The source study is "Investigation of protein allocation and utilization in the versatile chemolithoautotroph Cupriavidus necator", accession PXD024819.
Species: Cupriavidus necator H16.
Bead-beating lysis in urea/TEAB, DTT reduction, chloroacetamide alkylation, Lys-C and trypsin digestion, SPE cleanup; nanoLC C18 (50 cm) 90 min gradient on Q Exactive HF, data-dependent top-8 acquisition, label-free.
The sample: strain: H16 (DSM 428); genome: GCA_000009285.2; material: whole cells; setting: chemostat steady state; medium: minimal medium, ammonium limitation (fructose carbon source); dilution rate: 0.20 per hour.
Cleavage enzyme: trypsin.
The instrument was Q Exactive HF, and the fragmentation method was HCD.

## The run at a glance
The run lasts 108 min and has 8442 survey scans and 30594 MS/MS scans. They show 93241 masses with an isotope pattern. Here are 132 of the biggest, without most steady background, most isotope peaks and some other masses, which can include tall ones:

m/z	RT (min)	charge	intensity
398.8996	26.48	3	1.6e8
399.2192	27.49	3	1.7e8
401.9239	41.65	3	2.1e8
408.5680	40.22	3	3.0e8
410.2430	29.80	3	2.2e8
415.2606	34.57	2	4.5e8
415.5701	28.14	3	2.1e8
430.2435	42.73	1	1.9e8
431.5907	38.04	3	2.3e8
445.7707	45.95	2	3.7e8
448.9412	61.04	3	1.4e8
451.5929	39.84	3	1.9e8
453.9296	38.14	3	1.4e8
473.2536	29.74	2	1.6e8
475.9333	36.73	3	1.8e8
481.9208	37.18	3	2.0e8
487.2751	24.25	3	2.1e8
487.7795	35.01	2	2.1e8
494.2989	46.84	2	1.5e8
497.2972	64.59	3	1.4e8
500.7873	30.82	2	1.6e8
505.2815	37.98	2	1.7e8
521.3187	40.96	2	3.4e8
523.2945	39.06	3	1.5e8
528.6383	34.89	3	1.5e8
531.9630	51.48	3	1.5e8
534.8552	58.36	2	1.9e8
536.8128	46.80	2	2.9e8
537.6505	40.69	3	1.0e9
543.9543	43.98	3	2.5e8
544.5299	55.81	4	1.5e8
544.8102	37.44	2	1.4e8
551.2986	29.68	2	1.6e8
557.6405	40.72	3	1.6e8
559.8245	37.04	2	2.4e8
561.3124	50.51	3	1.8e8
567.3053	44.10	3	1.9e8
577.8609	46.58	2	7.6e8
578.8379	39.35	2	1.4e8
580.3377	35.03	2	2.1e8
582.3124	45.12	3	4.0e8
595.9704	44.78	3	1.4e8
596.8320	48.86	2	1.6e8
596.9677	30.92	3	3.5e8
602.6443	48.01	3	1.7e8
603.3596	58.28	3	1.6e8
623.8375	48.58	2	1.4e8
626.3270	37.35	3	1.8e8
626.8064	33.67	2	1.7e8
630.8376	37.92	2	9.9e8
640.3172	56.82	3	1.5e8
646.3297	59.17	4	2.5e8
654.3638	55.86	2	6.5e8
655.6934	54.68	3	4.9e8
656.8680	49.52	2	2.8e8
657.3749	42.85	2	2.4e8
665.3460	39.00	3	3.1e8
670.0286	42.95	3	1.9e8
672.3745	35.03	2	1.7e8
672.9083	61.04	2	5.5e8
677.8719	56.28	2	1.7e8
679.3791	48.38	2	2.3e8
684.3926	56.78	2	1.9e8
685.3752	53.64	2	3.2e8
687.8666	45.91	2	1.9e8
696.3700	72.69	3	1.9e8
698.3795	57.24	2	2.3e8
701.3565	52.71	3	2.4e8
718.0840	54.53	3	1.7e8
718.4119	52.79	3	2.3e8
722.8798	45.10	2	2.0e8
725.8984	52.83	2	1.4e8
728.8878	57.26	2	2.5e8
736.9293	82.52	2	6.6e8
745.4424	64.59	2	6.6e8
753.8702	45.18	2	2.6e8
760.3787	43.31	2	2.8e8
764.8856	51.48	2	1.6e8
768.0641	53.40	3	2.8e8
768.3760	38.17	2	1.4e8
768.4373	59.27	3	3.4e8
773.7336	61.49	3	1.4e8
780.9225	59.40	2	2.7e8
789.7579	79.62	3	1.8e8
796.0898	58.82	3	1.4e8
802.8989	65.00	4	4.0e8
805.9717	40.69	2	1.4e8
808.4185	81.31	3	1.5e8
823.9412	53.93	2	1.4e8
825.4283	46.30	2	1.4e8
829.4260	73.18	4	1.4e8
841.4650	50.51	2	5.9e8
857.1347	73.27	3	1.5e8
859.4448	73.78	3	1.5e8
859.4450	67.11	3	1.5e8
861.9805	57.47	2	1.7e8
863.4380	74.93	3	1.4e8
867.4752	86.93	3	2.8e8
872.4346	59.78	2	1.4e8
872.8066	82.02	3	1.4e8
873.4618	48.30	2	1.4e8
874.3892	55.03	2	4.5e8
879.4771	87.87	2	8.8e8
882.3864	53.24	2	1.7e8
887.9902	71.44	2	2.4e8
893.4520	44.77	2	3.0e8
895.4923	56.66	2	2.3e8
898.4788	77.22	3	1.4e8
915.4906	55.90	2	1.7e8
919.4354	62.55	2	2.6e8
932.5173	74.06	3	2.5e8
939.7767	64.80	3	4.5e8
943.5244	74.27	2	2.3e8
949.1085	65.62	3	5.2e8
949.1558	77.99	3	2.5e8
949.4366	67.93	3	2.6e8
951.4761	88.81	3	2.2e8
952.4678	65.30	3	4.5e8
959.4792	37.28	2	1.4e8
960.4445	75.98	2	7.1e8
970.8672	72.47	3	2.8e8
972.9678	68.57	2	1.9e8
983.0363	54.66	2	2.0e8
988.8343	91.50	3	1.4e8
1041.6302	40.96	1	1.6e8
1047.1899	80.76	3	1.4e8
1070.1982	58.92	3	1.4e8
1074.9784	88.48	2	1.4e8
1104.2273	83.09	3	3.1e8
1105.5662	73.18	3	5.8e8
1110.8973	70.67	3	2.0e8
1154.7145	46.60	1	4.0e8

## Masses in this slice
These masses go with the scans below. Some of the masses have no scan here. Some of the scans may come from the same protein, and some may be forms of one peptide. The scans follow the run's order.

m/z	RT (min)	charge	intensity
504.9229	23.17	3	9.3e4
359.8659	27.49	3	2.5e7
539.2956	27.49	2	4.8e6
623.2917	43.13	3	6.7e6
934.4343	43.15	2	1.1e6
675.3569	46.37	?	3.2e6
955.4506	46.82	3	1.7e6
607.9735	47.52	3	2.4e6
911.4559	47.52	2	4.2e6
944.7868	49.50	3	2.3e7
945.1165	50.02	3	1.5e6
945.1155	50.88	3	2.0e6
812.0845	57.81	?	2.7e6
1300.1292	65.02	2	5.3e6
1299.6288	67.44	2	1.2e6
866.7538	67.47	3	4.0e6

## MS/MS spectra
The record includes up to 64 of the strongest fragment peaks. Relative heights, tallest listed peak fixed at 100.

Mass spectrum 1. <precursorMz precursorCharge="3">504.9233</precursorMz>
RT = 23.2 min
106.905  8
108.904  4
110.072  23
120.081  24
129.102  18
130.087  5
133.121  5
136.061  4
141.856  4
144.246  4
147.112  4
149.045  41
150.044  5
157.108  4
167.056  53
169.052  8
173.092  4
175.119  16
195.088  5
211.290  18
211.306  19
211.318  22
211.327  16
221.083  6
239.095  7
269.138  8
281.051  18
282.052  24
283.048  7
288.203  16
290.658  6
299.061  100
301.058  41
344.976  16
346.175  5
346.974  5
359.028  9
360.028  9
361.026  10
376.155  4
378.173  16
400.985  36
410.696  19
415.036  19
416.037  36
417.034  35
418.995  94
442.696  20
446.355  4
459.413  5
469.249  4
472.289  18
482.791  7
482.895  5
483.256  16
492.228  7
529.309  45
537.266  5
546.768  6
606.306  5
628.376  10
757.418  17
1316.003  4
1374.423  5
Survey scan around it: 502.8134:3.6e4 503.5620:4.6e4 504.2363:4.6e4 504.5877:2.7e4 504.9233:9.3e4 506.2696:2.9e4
Peak labels:
| m/z | ion |
|---|---|
| 175.12 | y(1) |
| 472.29 | y(4) |
| 529.31 | y(5) |
| 628.38 | y(6) |
| 757.42 | y(7) |
| 537.27 | b(4) |
| 269.14 | b(4)++ |
| 378.17 | b(6)++ |
| 442.70 | b(7)++ |
| 492.23 | b(8)++ |
| 157.11 | y(1)-H2O |
| 483.26 | precursor-CH4SO+++ |
| 110.07 | immonium H |
Best match: WRGHAM[Oxidation]EVGPLSR via the M+1 peak (confident, 99%)
Protein: Uptake hydrogenase large subunit (hoxG, P31891)

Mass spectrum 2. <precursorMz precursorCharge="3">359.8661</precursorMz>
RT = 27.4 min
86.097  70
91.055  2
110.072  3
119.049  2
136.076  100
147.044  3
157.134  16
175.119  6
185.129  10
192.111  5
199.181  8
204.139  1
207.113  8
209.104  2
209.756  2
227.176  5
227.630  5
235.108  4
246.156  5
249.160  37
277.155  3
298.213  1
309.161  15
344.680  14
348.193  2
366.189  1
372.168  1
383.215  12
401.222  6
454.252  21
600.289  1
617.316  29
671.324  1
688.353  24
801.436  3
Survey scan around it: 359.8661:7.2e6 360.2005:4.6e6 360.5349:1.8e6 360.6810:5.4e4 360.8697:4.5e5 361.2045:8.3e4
Peak labels:
| m/z | ion |
|---|---|
| 175.12 | y(1) |
| 246.16 | y(2) |
| 383.22 | y(3) |
| 192.11 | y(3)++ |
| 454.25 | y(4) |
| 227.63 | y(4)++ |
| 617.32 | y(5) |
| 309.16 | y(5)++ |
| 688.35 | y(6) |
| 344.68 | y(6)++ |
| 801.44 | y(7) |
| 401.22 | y(7)++ |
| 277.16 | b(2) |
| 366.19 | y(3)-NH3 |
| 600.29 | y(5)-NH3 |
| 671.32 | y(6)-NH3 |
| 249.16 | a(2) |
| 157.13 | internal LA-CO |
| 185.13 | internal LA |
| 199.18 | internal IL-CO |
| 207.11 | internal AY-CO |
| 209.10 | internal AH |
| 227.18 | internal IL |
| 235.11 | internal AY |
| 298.21 | internal ILA |
| 348.19 | internal LAY |
| 372.17 | internal YAH |
| 86.10 | immonium L/I |
| 110.07 | immonium H |
| 136.08 | immonium Y |
Best match: YILAYAHAR (confident, 99%)
Protein: Uptake hydrogenase large subunit (hoxG, P31891)

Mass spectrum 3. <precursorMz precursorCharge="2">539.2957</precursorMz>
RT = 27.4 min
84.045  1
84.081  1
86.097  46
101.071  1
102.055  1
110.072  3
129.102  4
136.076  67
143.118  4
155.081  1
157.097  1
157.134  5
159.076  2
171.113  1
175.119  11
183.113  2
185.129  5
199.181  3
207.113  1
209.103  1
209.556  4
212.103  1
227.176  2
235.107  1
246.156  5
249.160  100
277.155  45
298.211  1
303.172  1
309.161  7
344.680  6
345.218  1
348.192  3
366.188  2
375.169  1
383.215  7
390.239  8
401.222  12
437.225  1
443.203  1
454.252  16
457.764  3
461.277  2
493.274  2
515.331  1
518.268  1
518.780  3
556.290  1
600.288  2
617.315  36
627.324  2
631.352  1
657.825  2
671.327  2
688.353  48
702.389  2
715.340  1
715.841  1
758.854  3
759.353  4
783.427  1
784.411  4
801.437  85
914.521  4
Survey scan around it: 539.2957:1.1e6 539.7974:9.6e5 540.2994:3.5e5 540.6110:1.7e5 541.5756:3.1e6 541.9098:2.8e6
The same neutral mass as scan 2, in a different charge state and at about the same time. Recurring here: that scan's y(3), y(4), y(5), y(5)++, y(6), y(6)++, y(7) and y(7)++.
Peak labels:
| m/z | ion |
|---|---|
| 175.12 | y(1) |
| 246.16 | y(2) |
| 383.22 | y(3) |
| 454.25 | y(4) |
| 617.32 | y(5) |
| 309.16 | y(5)++ |
| 688.35 | y(6) |
| 344.68 | y(6)++ |
| 801.44 | y(7) |
| 401.22 | y(7)++ |
| 914.52 | y(8) |
| 457.76 | y(8)++ |
| 277.16 | b(2) |
| 390.24 | b(3) |
| 461.28 | b(4) |
| 366.19 | y(3)-NH3 |
| 437.23 | y(4)-NH3 |
| 600.29 | y(5)-NH3 |
| 671.33 | y(6)-NH3 |
| 784.41 | y(7)-NH3 |
| 249.16 | a(2) |
| 157.13 | internal LA-CO |
| 185.13 | internal LA |
| 199.18 | internal IL-CO |
| 207.11 | internal AY-CO |
| 209.10 | internal AH |
| 227.18 | internal IL |
| 235.11 | internal AY |
| 298.21 | internal ILA |
| 348.19 | internal LAY |
| 443.20 | internal AYAH |
| 86.10 | immonium L/I |
| 110.07 | immonium H |
| 136.08 | immonium Y |
Best match: YILAYAHAR (confident, 99%)
Protein: Uptake hydrogenase large subunit (hoxG, P31891)
Another precursor seems to contribute: M[Oxidation]NIAIAGASGR (2+, m/z 538.78): b(3) 375.17, y(6) 518.27, y(7) 631.35, y(8) 702.39

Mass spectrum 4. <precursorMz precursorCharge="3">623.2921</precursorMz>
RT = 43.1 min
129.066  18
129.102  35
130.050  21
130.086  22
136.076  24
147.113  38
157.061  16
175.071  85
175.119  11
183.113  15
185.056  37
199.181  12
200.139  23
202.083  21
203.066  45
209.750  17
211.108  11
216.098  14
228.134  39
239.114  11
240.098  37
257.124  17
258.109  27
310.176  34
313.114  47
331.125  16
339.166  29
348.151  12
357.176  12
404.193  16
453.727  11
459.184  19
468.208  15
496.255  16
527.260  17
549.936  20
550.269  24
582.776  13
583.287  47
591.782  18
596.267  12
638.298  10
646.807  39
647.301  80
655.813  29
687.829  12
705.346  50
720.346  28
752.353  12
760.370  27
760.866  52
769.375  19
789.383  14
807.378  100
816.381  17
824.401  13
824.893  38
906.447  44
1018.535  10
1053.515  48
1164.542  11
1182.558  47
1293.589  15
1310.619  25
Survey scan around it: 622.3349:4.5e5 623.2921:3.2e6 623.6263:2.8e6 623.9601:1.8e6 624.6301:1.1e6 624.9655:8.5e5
Peak labels:
| m/z | ion |
|---|---|
| 147.11 | y(1) |
| 310.18 | y(2) |
| 496.26 | y(3) |
| 583.29 | y(4) |
| 720.35 | y(5) |
| 807.38 | y(6) |
| 404.19 | y(6)++ |
| 906.45 | y(7) |
| 453.73 | y(7)++ |
| 1053.52 | y(8) |
| 527.26 | y(8)++ |
| 1182.56 | y(9) |
| 591.78 | y(9)++ |
| 1310.62 | y(10) |
| 655.81 | y(10)++ |
| 705.35 | y(11)++ |
| 769.38 | y(12)++ |
| 203.07 | b(2) |
| 331.13 | b(3) |
| 459.18 | b(4) |
| 129.10 | y(1)-H2O |
| 130.09 | y(1)-NH3 |
| 1164.54 | y(9)-H2O |
| 582.78 | y(9)-H2O++ |
| 1293.59 | y(10)-NH3 |
| 646.81 | y(10)-H2O++ |
| 647.30 | y(10)-NH3++ |
| 760.37 | y(12)-H2O++ |
| 760.87 | y(12)-NH3++ |
| 824.40 | y(13)-H2O++ |
| 824.89 | y(13)-NH3++ |
| 185.06 | b(2)-H2O |
| 313.11 | b(3)-H2O |
| 175.07 | a(2) |
| 200.14 | internal QV-CO |
| 216.10 | internal SQ |
| 228.13 | internal QV |
| 240.10 | internal QE-H2O |
| 257.12 | internal QQ |
| 258.11 | internal QE |
| 339.17 | internal VQE-H2O |
| 357.18 | internal VQE |
| 136.08 | immonium Y |
Best match: DSQQVQEFVSHSWYK (confident, 99%)
Protein: Uptake hydrogenase large subunit (hoxG, P31891)

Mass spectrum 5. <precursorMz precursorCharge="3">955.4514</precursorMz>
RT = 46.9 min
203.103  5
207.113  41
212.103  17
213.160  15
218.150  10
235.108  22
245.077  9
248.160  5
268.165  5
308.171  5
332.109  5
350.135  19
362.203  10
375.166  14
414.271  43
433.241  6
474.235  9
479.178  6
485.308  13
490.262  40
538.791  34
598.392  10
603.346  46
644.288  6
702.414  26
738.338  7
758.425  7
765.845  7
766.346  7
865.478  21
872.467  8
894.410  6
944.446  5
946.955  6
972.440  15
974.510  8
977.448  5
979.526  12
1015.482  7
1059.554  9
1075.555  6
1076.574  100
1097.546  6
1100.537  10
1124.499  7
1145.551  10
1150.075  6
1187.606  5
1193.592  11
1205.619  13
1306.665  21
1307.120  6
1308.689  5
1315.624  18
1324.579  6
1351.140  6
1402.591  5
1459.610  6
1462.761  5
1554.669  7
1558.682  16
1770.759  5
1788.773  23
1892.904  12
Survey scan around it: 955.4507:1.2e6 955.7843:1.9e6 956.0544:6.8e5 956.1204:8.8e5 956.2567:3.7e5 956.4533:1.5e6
Peak labels:
| m/z | ion |
|---|---|
| 248.16 | y(2) |
| 362.20 | y(3) |
| 433.24 | y(4) |
| 490.26 | y(5) |
| 603.35 | y(6) |
| 702.41 | y(7) |
| 865.48 | y(8) |
| 979.53 | y(9) |
| 1076.57 | y(10) |
| 538.79 | y(10)++ |
| 1205.62 | y(11) |
| 1306.67 | y(12) |
| 1462.76 | y(14) |
| 1892.90 | y(17) |
| 946.96 | y(17)++ |
| 1015.48 | y(18)++ |
| 1100.54 | y(20)++ |
| 1150.08 | y(21)++ |
| 1193.59 | y(22)++ |
| 1315.62 | y(24)++ |
| 1351.14 | y(25)++ |
| 235.11 | b(2) |
| 350.14 | b(3) |
| 479.18 | b(4) |
| 972.44 | b(9) |
| 644.29 | b(11)++ |
| 1402.59 | b(12) |
| 1459.61 | b(13) |
| 1558.68 | b(14) |
| 1788.77 | b(16) |
| 1059.55 | y(10)-NH3 |
| 1187.61 | y(11)-H2O |
| 1307.12 | y(24)-NH3++ |
| 1770.76 | b(16)-H2O |
| 207.11 | a(2) |
| 944.45 | a(9) |
| 212.10 | internal PN |
| 213.16 | internal VL |
| 245.08 | internal DE |
| 308.17 | internal GLH |
| 332.11 | internal DES |
| 375.17 | internal PNY |
| 474.24 | internal PNYV |
Best match: YADESVGLHPW[Dioxidation]DGVTEPNYVLGANTK (probable, 85%)
Protein: Uptake hydrogenase large subunit (hoxG, P31891)

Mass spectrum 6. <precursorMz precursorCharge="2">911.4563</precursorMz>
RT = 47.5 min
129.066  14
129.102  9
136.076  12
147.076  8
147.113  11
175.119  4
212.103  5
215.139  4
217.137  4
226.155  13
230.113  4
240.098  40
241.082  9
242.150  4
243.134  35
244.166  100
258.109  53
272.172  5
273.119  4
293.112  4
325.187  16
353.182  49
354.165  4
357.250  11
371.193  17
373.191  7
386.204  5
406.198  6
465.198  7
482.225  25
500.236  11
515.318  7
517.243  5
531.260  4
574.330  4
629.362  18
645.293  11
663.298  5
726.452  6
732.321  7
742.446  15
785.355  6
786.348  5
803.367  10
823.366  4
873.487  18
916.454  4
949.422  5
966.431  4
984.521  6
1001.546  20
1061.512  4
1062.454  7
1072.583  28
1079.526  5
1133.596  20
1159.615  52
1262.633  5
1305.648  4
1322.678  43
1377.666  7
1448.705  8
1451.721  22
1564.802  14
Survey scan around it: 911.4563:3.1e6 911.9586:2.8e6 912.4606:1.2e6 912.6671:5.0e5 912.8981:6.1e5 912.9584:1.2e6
Peak labels:
| m/z | ion |
|---|---|
| 147.11 | y(1) |
| 244.17 | y(2) |
| 357.25 | y(3) |
| 515.32 | y(5) |
| 629.36 | y(6) |
| 742.45 | y(7) |
| 873.49 | y(8) |
| 1001.55 | y(9) |
| 1072.58 | y(10) |
| 1159.62 | y(11) |
| 1322.68 | y(12) |
| 1451.72 | y(13) |
| 1564.80 | y(14) |
| 258.11 | b(2) |
| 371.19 | b(3) |
| 500.24 | b(4) |
| 663.30 | b(5) |
| 949.42 | b(8) |
| 129.10 | y(1)-H2O |
| 226.16 | y(2)-H2O |
| 984.52 | y(9)-NH3 |
| 1305.65 | y(12)-NH3 |
| 240.10 | b(2)-H2O |
| 241.08 | b(2)-NH3 |
| 353.18 | b(3)-H2O |
| 354.17 | b(3)-NH3 |
| 482.23 | b(4)-H2O |
| 645.29 | b(5)-H2O |
| 732.32 | b(6)-H2O |
| 1062.45 | b(9)-H2O |
| 230.11 | a(2) |
| 215.14 | internal LE-CO |
| 242.15 | internal QL |
| 243.13 | internal LE |
| 273.12 | internal NSA |
| 293.11 | internal EY |
| 373.19 | internal QMI |
| 386.20 | internal INSA |
| 406.20 | internal LEY |
| 136.08 | immonium Y |
Best match: EQLEYSAQMINSAIPK (confident, 99%)
Protein: Uptake hydrogenase large subunit (hoxG, P31891)

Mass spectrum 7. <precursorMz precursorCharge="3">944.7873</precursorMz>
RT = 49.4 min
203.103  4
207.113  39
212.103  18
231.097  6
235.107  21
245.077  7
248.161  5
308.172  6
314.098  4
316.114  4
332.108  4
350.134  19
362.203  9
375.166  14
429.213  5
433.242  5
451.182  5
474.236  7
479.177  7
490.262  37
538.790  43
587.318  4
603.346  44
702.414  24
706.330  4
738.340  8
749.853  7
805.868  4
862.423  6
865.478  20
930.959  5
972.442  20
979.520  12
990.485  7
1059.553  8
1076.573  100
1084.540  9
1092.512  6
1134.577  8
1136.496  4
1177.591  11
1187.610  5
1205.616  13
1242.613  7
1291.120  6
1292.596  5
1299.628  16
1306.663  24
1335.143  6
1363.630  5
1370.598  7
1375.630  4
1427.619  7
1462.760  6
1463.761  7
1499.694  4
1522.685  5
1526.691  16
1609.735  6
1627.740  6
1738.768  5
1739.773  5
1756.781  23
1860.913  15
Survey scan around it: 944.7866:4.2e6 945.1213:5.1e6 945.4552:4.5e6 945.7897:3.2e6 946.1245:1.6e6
Relative to scan 5, the neutral mass is about 31.99 Da lighter. The peaks in common include scan 5's y(7), y(8), y(9), y(10), y(10)++, y(11), y(12) and y(14). Shifted by that mass: scan 5's b(12) to 1370.60, b(13) to 1427.62, b(14) to 1526.69, b(16) to 1756.78, y(17) to 1860.91.
Peak labels:
| m/z | ion |
|---|---|
| 248.16 | y(2) |
| 362.20 | y(3) |
| 433.24 | y(4) |
| 490.26 | y(5) |
| 603.35 | y(6) |
| 702.41 | y(7) |
| 865.48 | y(8) |
| 979.52 | y(9) |
| 1076.57 | y(10) |
| 538.79 | y(10)++ |
| 1205.62 | y(11) |
| 1306.66 | y(12) |
| 1462.76 | y(14) |
| 1860.91 | y(17) |
| 930.96 | y(17)++ |
| 1084.54 | y(20)++ |
| 1177.59 | y(22)++ |
| 1299.63 | y(24)++ |
| 1335.14 | y(25)++ |
| 235.11 | b(2) |
| 350.13 | b(3) |
| 479.18 | b(4) |
| 972.44 | b(9) |
| 1370.60 | b(12) |
| 1427.62 | b(13) |
| 1526.69 | b(14) |
| 1627.74 | b(15) |
| 1756.78 | b(16) |
| 1059.55 | y(10)-NH3 |
| 1187.61 | y(11)-H2O |
| 990.49 | y(18)-H2O++ |
| 1291.12 | y(24)-NH3++ |
| 1609.74 | b(15)-H2O |
| 1738.77 | b(16)-H2O |
| 207.11 | a(2) |
| 451.18 | a(4) |
| 203.10 | internal TE-CO |
| 212.10 | internal PN |
| 231.10 | internal TE |
| 245.08 | internal DE |
| 308.17 | internal GLH |
| 314.10 | internal DES-H2O |
| 316.11 | internal ADE |
| 332.11 | internal DES |
| 375.17 | internal PNY |
| 474.24 | internal PNYV |
| 587.32 | internal PNYVL |
| 1463.76 | y(14) M+1 |
| 1739.77 | b(16)-H2O M+1 |
Best match: YADESVGLHPWDGVTEPNYVLGANTK (confident, 99%)
Protein: Uptake hydrogenase large subunit (hoxG, P31891)

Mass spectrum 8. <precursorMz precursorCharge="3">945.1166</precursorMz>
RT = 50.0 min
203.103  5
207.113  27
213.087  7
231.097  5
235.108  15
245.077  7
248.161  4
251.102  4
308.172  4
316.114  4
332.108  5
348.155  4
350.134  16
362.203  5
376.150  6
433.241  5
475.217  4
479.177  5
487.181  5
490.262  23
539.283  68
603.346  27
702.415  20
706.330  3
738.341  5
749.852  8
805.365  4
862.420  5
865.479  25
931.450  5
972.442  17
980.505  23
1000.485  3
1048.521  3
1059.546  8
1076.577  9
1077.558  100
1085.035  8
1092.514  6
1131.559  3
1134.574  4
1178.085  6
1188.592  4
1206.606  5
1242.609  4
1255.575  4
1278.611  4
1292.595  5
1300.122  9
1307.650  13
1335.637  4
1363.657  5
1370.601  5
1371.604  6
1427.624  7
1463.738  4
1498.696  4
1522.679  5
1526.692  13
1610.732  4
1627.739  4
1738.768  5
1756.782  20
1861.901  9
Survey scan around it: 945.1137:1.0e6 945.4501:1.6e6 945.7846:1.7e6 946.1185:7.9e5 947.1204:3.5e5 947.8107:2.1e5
Against scan 7, the neutral mass is about 0.99 Da heavier. Shared peaks include scan 7's b(16), y(2), y(3), y(4), y(5), y(6), y(7) and y(8). Moved by the same mass, divided by the ion's charge: that scan's y(9) to 980.51, y(10) to 1077.56, y(10)++ to 539.28, y(11) to 1206.61, y(12) to 1307.65.
Peak labels:
| m/z | ion |
|---|---|
| 248.16 | y(2) |
| 362.20 | y(3) |
| 433.24 | y(4) |
| 490.26 | y(5) |
| 603.35 | y(6) |
| 702.42 | y(7) |
| 865.48 | y(8) |
| 980.51 | y(9) |
| 1077.56 | y(10) |
| 539.28 | y(10)++ |
| 1206.61 | y(11) |
| 1307.65 | y(12) |
| 1463.74 | y(14) |
| 1861.90 | y(17) |
| 931.45 | y(17)++ |
| 1085.04 | y(20)++ |
| 1134.57 | y(21)++ |
| 1178.09 | y(22)++ |
| 1242.61 | y(23)++ |
| 1300.12 | y(24)++ |
| 1335.64 | y(25)++ |
| 235.11 | b(2) |
| 350.13 | b(3) |
| 479.18 | b(4) |
| 972.44 | b(9) |
| 1255.58 | b(11) |
| 1370.60 | b(12) |
| 1427.62 | b(13) |
| 1526.69 | b(14) |
| 1627.74 | b(15) |
| 1756.78 | b(16) |
| 1059.55 | y(10)-H2O |
| 1188.59 | y(11)-H2O |
| 805.37 | b(15)-H2O++ |
| 1738.77 | b(16)-H2O |
| 207.11 | a(2) |
| 1498.70 | a(14) |
| 203.10 | internal TE-CO |
| 213.09 | internal PN[Deamidated] |
| 231.10 | internal TE |
| 245.08 | internal DE |
| 308.17 | internal GLH |
| 316.11 | internal ADE |
| 332.11 | internal DES |
| 376.15 | internal PN[Deamidated]Y |
| 475.22 | internal PN[Deamidated]YV |
| 1371.60 | b(12) M+1 |
Best match: YADESVGLHPWDGVTEPN[Deamidated]YVLGANTK (confident, 99%)
Protein: Uptake hydrogenase large subunit (hoxG, P31891)

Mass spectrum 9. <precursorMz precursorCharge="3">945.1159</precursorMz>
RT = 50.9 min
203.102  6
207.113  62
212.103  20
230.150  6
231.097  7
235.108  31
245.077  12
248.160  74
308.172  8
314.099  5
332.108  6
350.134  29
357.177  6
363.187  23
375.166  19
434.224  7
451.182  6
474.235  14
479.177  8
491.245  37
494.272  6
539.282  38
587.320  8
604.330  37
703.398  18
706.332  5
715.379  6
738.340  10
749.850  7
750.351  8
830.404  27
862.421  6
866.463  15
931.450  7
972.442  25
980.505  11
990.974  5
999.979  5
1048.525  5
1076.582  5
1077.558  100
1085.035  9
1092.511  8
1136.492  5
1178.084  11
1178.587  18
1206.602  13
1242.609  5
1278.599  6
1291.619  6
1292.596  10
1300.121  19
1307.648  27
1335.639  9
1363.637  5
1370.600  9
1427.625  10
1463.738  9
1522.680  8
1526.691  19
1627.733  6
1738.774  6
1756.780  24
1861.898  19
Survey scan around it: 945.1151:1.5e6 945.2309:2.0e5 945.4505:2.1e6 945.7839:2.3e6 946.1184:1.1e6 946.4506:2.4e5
The same precursor as scan 8. A modification may sit on another residue here, which would move the fragments between the two sites. Recurring here: that scan's y(14), y(17), y(17)++, y(20)++, y(22)++, y(23)++, y(24)++ and y(25)++.
Peak labels:
| m/z | ion |
|---|---|
| 248.16 | y(2) |
| 363.19 | y(3) |
| 434.22 | y(4) |
| 491.25 | y(5) |
| 604.33 | y(6) |
| 703.40 | y(7) |
| 866.46 | y(8) |
| 980.51 | y(9) |
| 1077.56 | y(10) |
| 539.28 | y(10)++ |
| 1206.60 | y(11) |
| 1307.65 | y(12) |
| 1463.74 | y(14) |
| 1861.90 | y(17) |
| 931.45 | y(17)++ |
| 999.98 | y(18)++ |
| 1085.04 | y(20)++ |
| 1178.08 | y(22)++ |
| 1242.61 | y(23)++ |
| 1300.12 | y(24)++ |
| 1335.64 | y(25)++ |
| 235.11 | b(2) |
| 350.13 | b(3) |
| 479.18 | b(4) |
| 972.44 | b(9) |
| 1370.60 | b(12) |
| 1427.63 | b(13) |
| 1526.69 | b(14) |
| 1627.73 | b(15) |
| 1756.78 | b(16) |
| 230.15 | y(2)-H2O |
| 990.97 | y(18)-H2O++ |
| 1738.77 | b(16)-H2O |
| 207.11 | a(2) |
| 451.18 | a(4) |
| 203.10 | internal TE-CO |
| 212.10 | internal PN |
| 231.10 | internal TE |
| 245.08 | internal DE |
| 308.17 | internal GLH |
| 314.10 | internal DES-H2O |
| 332.11 | internal DES |
| 357.18 | internal LGAN[Deamidated] |
| 375.17 | internal PNY |
| 474.24 | internal PNYV |
| 587.32 | internal PNYVL |
| 1178.59 | y(22)++ M+1 |
Best match: YADESVGLHPWDGVTEPNYVLGAN[Deamidated]TK (confident, 99%)
Protein: Uptake hydrogenase large subunit (hoxG, P31891)

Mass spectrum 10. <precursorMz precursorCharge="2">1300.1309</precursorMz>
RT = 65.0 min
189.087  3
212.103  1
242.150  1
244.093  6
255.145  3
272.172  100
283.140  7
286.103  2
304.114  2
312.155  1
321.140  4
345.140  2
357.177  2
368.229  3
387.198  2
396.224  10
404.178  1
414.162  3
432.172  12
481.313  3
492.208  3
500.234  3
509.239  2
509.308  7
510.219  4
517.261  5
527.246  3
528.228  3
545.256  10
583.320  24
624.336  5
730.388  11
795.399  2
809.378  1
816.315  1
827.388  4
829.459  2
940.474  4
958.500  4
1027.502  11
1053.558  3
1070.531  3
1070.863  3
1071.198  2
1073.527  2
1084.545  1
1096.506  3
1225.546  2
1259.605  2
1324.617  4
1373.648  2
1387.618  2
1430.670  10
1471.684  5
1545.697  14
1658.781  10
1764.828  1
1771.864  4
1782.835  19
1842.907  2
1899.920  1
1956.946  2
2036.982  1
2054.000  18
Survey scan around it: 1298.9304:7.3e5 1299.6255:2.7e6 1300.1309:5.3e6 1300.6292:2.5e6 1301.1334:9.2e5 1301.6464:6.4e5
Peak labels:
| m/z | ion |
|---|---|
| 272.17 | y(2) |
| 387.20 | y(3) |
| 583.32 | y(5) |
| 730.39 | y(6) |
| 829.46 | y(7) |
| 958.50 | y(8) |
| 1073.53 | y(9) |
| 1259.61 | y(10) |
| 1373.65 | y(11) |
| 1430.67 | y(12) |
| 1545.70 | y(13) |
| 1658.78 | y(14) |
| 1771.86 | y(15) |
| 1842.91 | y(16) |
| 1899.92 | y(17) |
| 1956.95 | y(18) |
| 2054.00 | y(19) |
| 1027.50 | y(19)++ |
| 189.09 | b(2) |
| 304.11 | b(3) |
| 432.17 | b(4) |
| 545.26 | b(5) |
| 827.39 | b(9) |
| 940.47 | b(10) |
| 1053.56 | b(11) |
| 255.15 | y(2)-NH3 |
| 2036.98 | y(19)-NH3 |
| 286.10 | b(3)-H2O |
| 414.16 | b(4)-H2O |
| 527.25 | b(5)-H2O |
| 528.23 | b(5)-NH3 |
| 809.38 | b(9)-H2O |
| 404.18 | a(4) |
| 517.26 | a(5) |
| 212.10 | internal PGG |
| 242.15 | internal QL |
| 244.09 | internal DQ |
| 283.14 | internal PGGA |
| 312.16 | internal PVD |
| 345.14 | internal TDQ |
| 357.18 | internal DQL |
| 396.22 | internal QLPG |
| 509.31 | internal PGGAIL |
Best match: STDQLPGGAILN[Deamidated]GNWDEVFPVDPR via the M+1 peak (probable, 90%)
Protein: Uptake hydrogenase large subunit (hoxG, P31891)

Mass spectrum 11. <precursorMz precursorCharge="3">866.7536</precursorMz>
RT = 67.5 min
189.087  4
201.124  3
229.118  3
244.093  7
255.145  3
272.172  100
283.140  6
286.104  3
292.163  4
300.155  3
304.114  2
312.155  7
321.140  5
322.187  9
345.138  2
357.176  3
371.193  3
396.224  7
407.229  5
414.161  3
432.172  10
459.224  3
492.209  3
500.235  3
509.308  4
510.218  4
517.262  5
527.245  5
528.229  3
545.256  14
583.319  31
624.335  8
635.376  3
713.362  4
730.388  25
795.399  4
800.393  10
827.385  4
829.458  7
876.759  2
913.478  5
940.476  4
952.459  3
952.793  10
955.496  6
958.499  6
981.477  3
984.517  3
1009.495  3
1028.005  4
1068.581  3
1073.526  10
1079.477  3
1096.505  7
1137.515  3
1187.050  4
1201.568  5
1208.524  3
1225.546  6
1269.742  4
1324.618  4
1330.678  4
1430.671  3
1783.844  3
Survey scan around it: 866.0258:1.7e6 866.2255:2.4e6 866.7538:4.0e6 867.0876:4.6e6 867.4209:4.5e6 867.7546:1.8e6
Peak labels:
| m/z | ion |
|---|---|
| 272.17 | y(2) |
| 583.32 | y(5) |
| 292.16 | y(5)++ |
| 730.39 | y(6) |
| 829.46 | y(7) |
| 958.50 | y(8) |
| 1073.53 | y(9) |
| 1430.67 | y(12) |
| 189.09 | b(2) |
| 304.11 | b(3) |
| 432.17 | b(4) |
| 545.26 | b(5) |
| 827.39 | b(9) |
| 940.48 | b(10) |
| 255.15 | y(2)-NH3 |
| 713.36 | y(6)-NH3 |
| 286.10 | b(3)-H2O |
| 414.16 | b(4)-H2O |
| 527.25 | b(5)-H2O |
| 528.23 | b(5)-NH3 |
| 517.26 | a(5) |
| 201.12 | internal LN[Deamidated]-CO |
| 229.12 | internal LN[Deamidated] |
| 244.09 | internal DQ |
| 283.14 | internal PGGA |
| 312.16 | internal PVD |
| 345.14 | internal TDQ |
| 357.18 | internal DQL |
| 396.22 | internal QLPG |
| 459.22 | internal FPVD |
| 509.31 | internal PGGAIL |
Best match: STDQLPGGAILN[Deamidated]GNWDEVFPVDPR (probable, 95%)
Protein: Uptake hydrogenase large subunit (hoxG, P31891)

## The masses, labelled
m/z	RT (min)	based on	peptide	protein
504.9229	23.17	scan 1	WRGHAM[Oxidation]EVGPLSR via the M+1 peak	hoxG
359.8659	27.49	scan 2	YILAYAHAR	hoxG
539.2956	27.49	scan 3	YILAYAHAR	hoxG
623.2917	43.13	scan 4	DSQQVQEFVSHSWYK	hoxG
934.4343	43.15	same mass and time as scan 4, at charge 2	DSQQVQEFVSHSWYK	hoxG
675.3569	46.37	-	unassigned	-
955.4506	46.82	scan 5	YADESVGLHPW[Dioxidation]DGVTEPNYVLGANTK	hoxG
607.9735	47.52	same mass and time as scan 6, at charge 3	EQLEYSAQMINSAIPK	hoxG
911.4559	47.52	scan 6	EQLEYSAQMINSAIPK	hoxG
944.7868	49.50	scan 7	YADESVGLHPWDGVTEPNYVLGANTK	hoxG
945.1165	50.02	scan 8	YADESVGLHPWDGVTEPN[Deamidated]YVLGANTK	hoxG
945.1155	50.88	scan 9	YADESVGLHPWDGVTEPNYVLGAN[Deamidated]TK	hoxG
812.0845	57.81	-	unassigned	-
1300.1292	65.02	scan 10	STDQLPGGAILN[Deamidated]GNWDEVFPVDPR via the M+1 peak	hoxG
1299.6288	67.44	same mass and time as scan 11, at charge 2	STDQLPGGAILN[Deamidated]GNWDEVFPVDPR	hoxG
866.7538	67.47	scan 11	STDQLPGGAILN[Deamidated]GNWDEVFPVDPR	hoxG

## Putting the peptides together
- Scans 1, 2, 3, 4, 5, 6, 7, 8, 9, 10 and 11: 6 peptides of Uptake hydrogenase large subunit (hoxG, P31891). These scans cover residues 317-381, 404-425 and 436-451 of its 618 residues.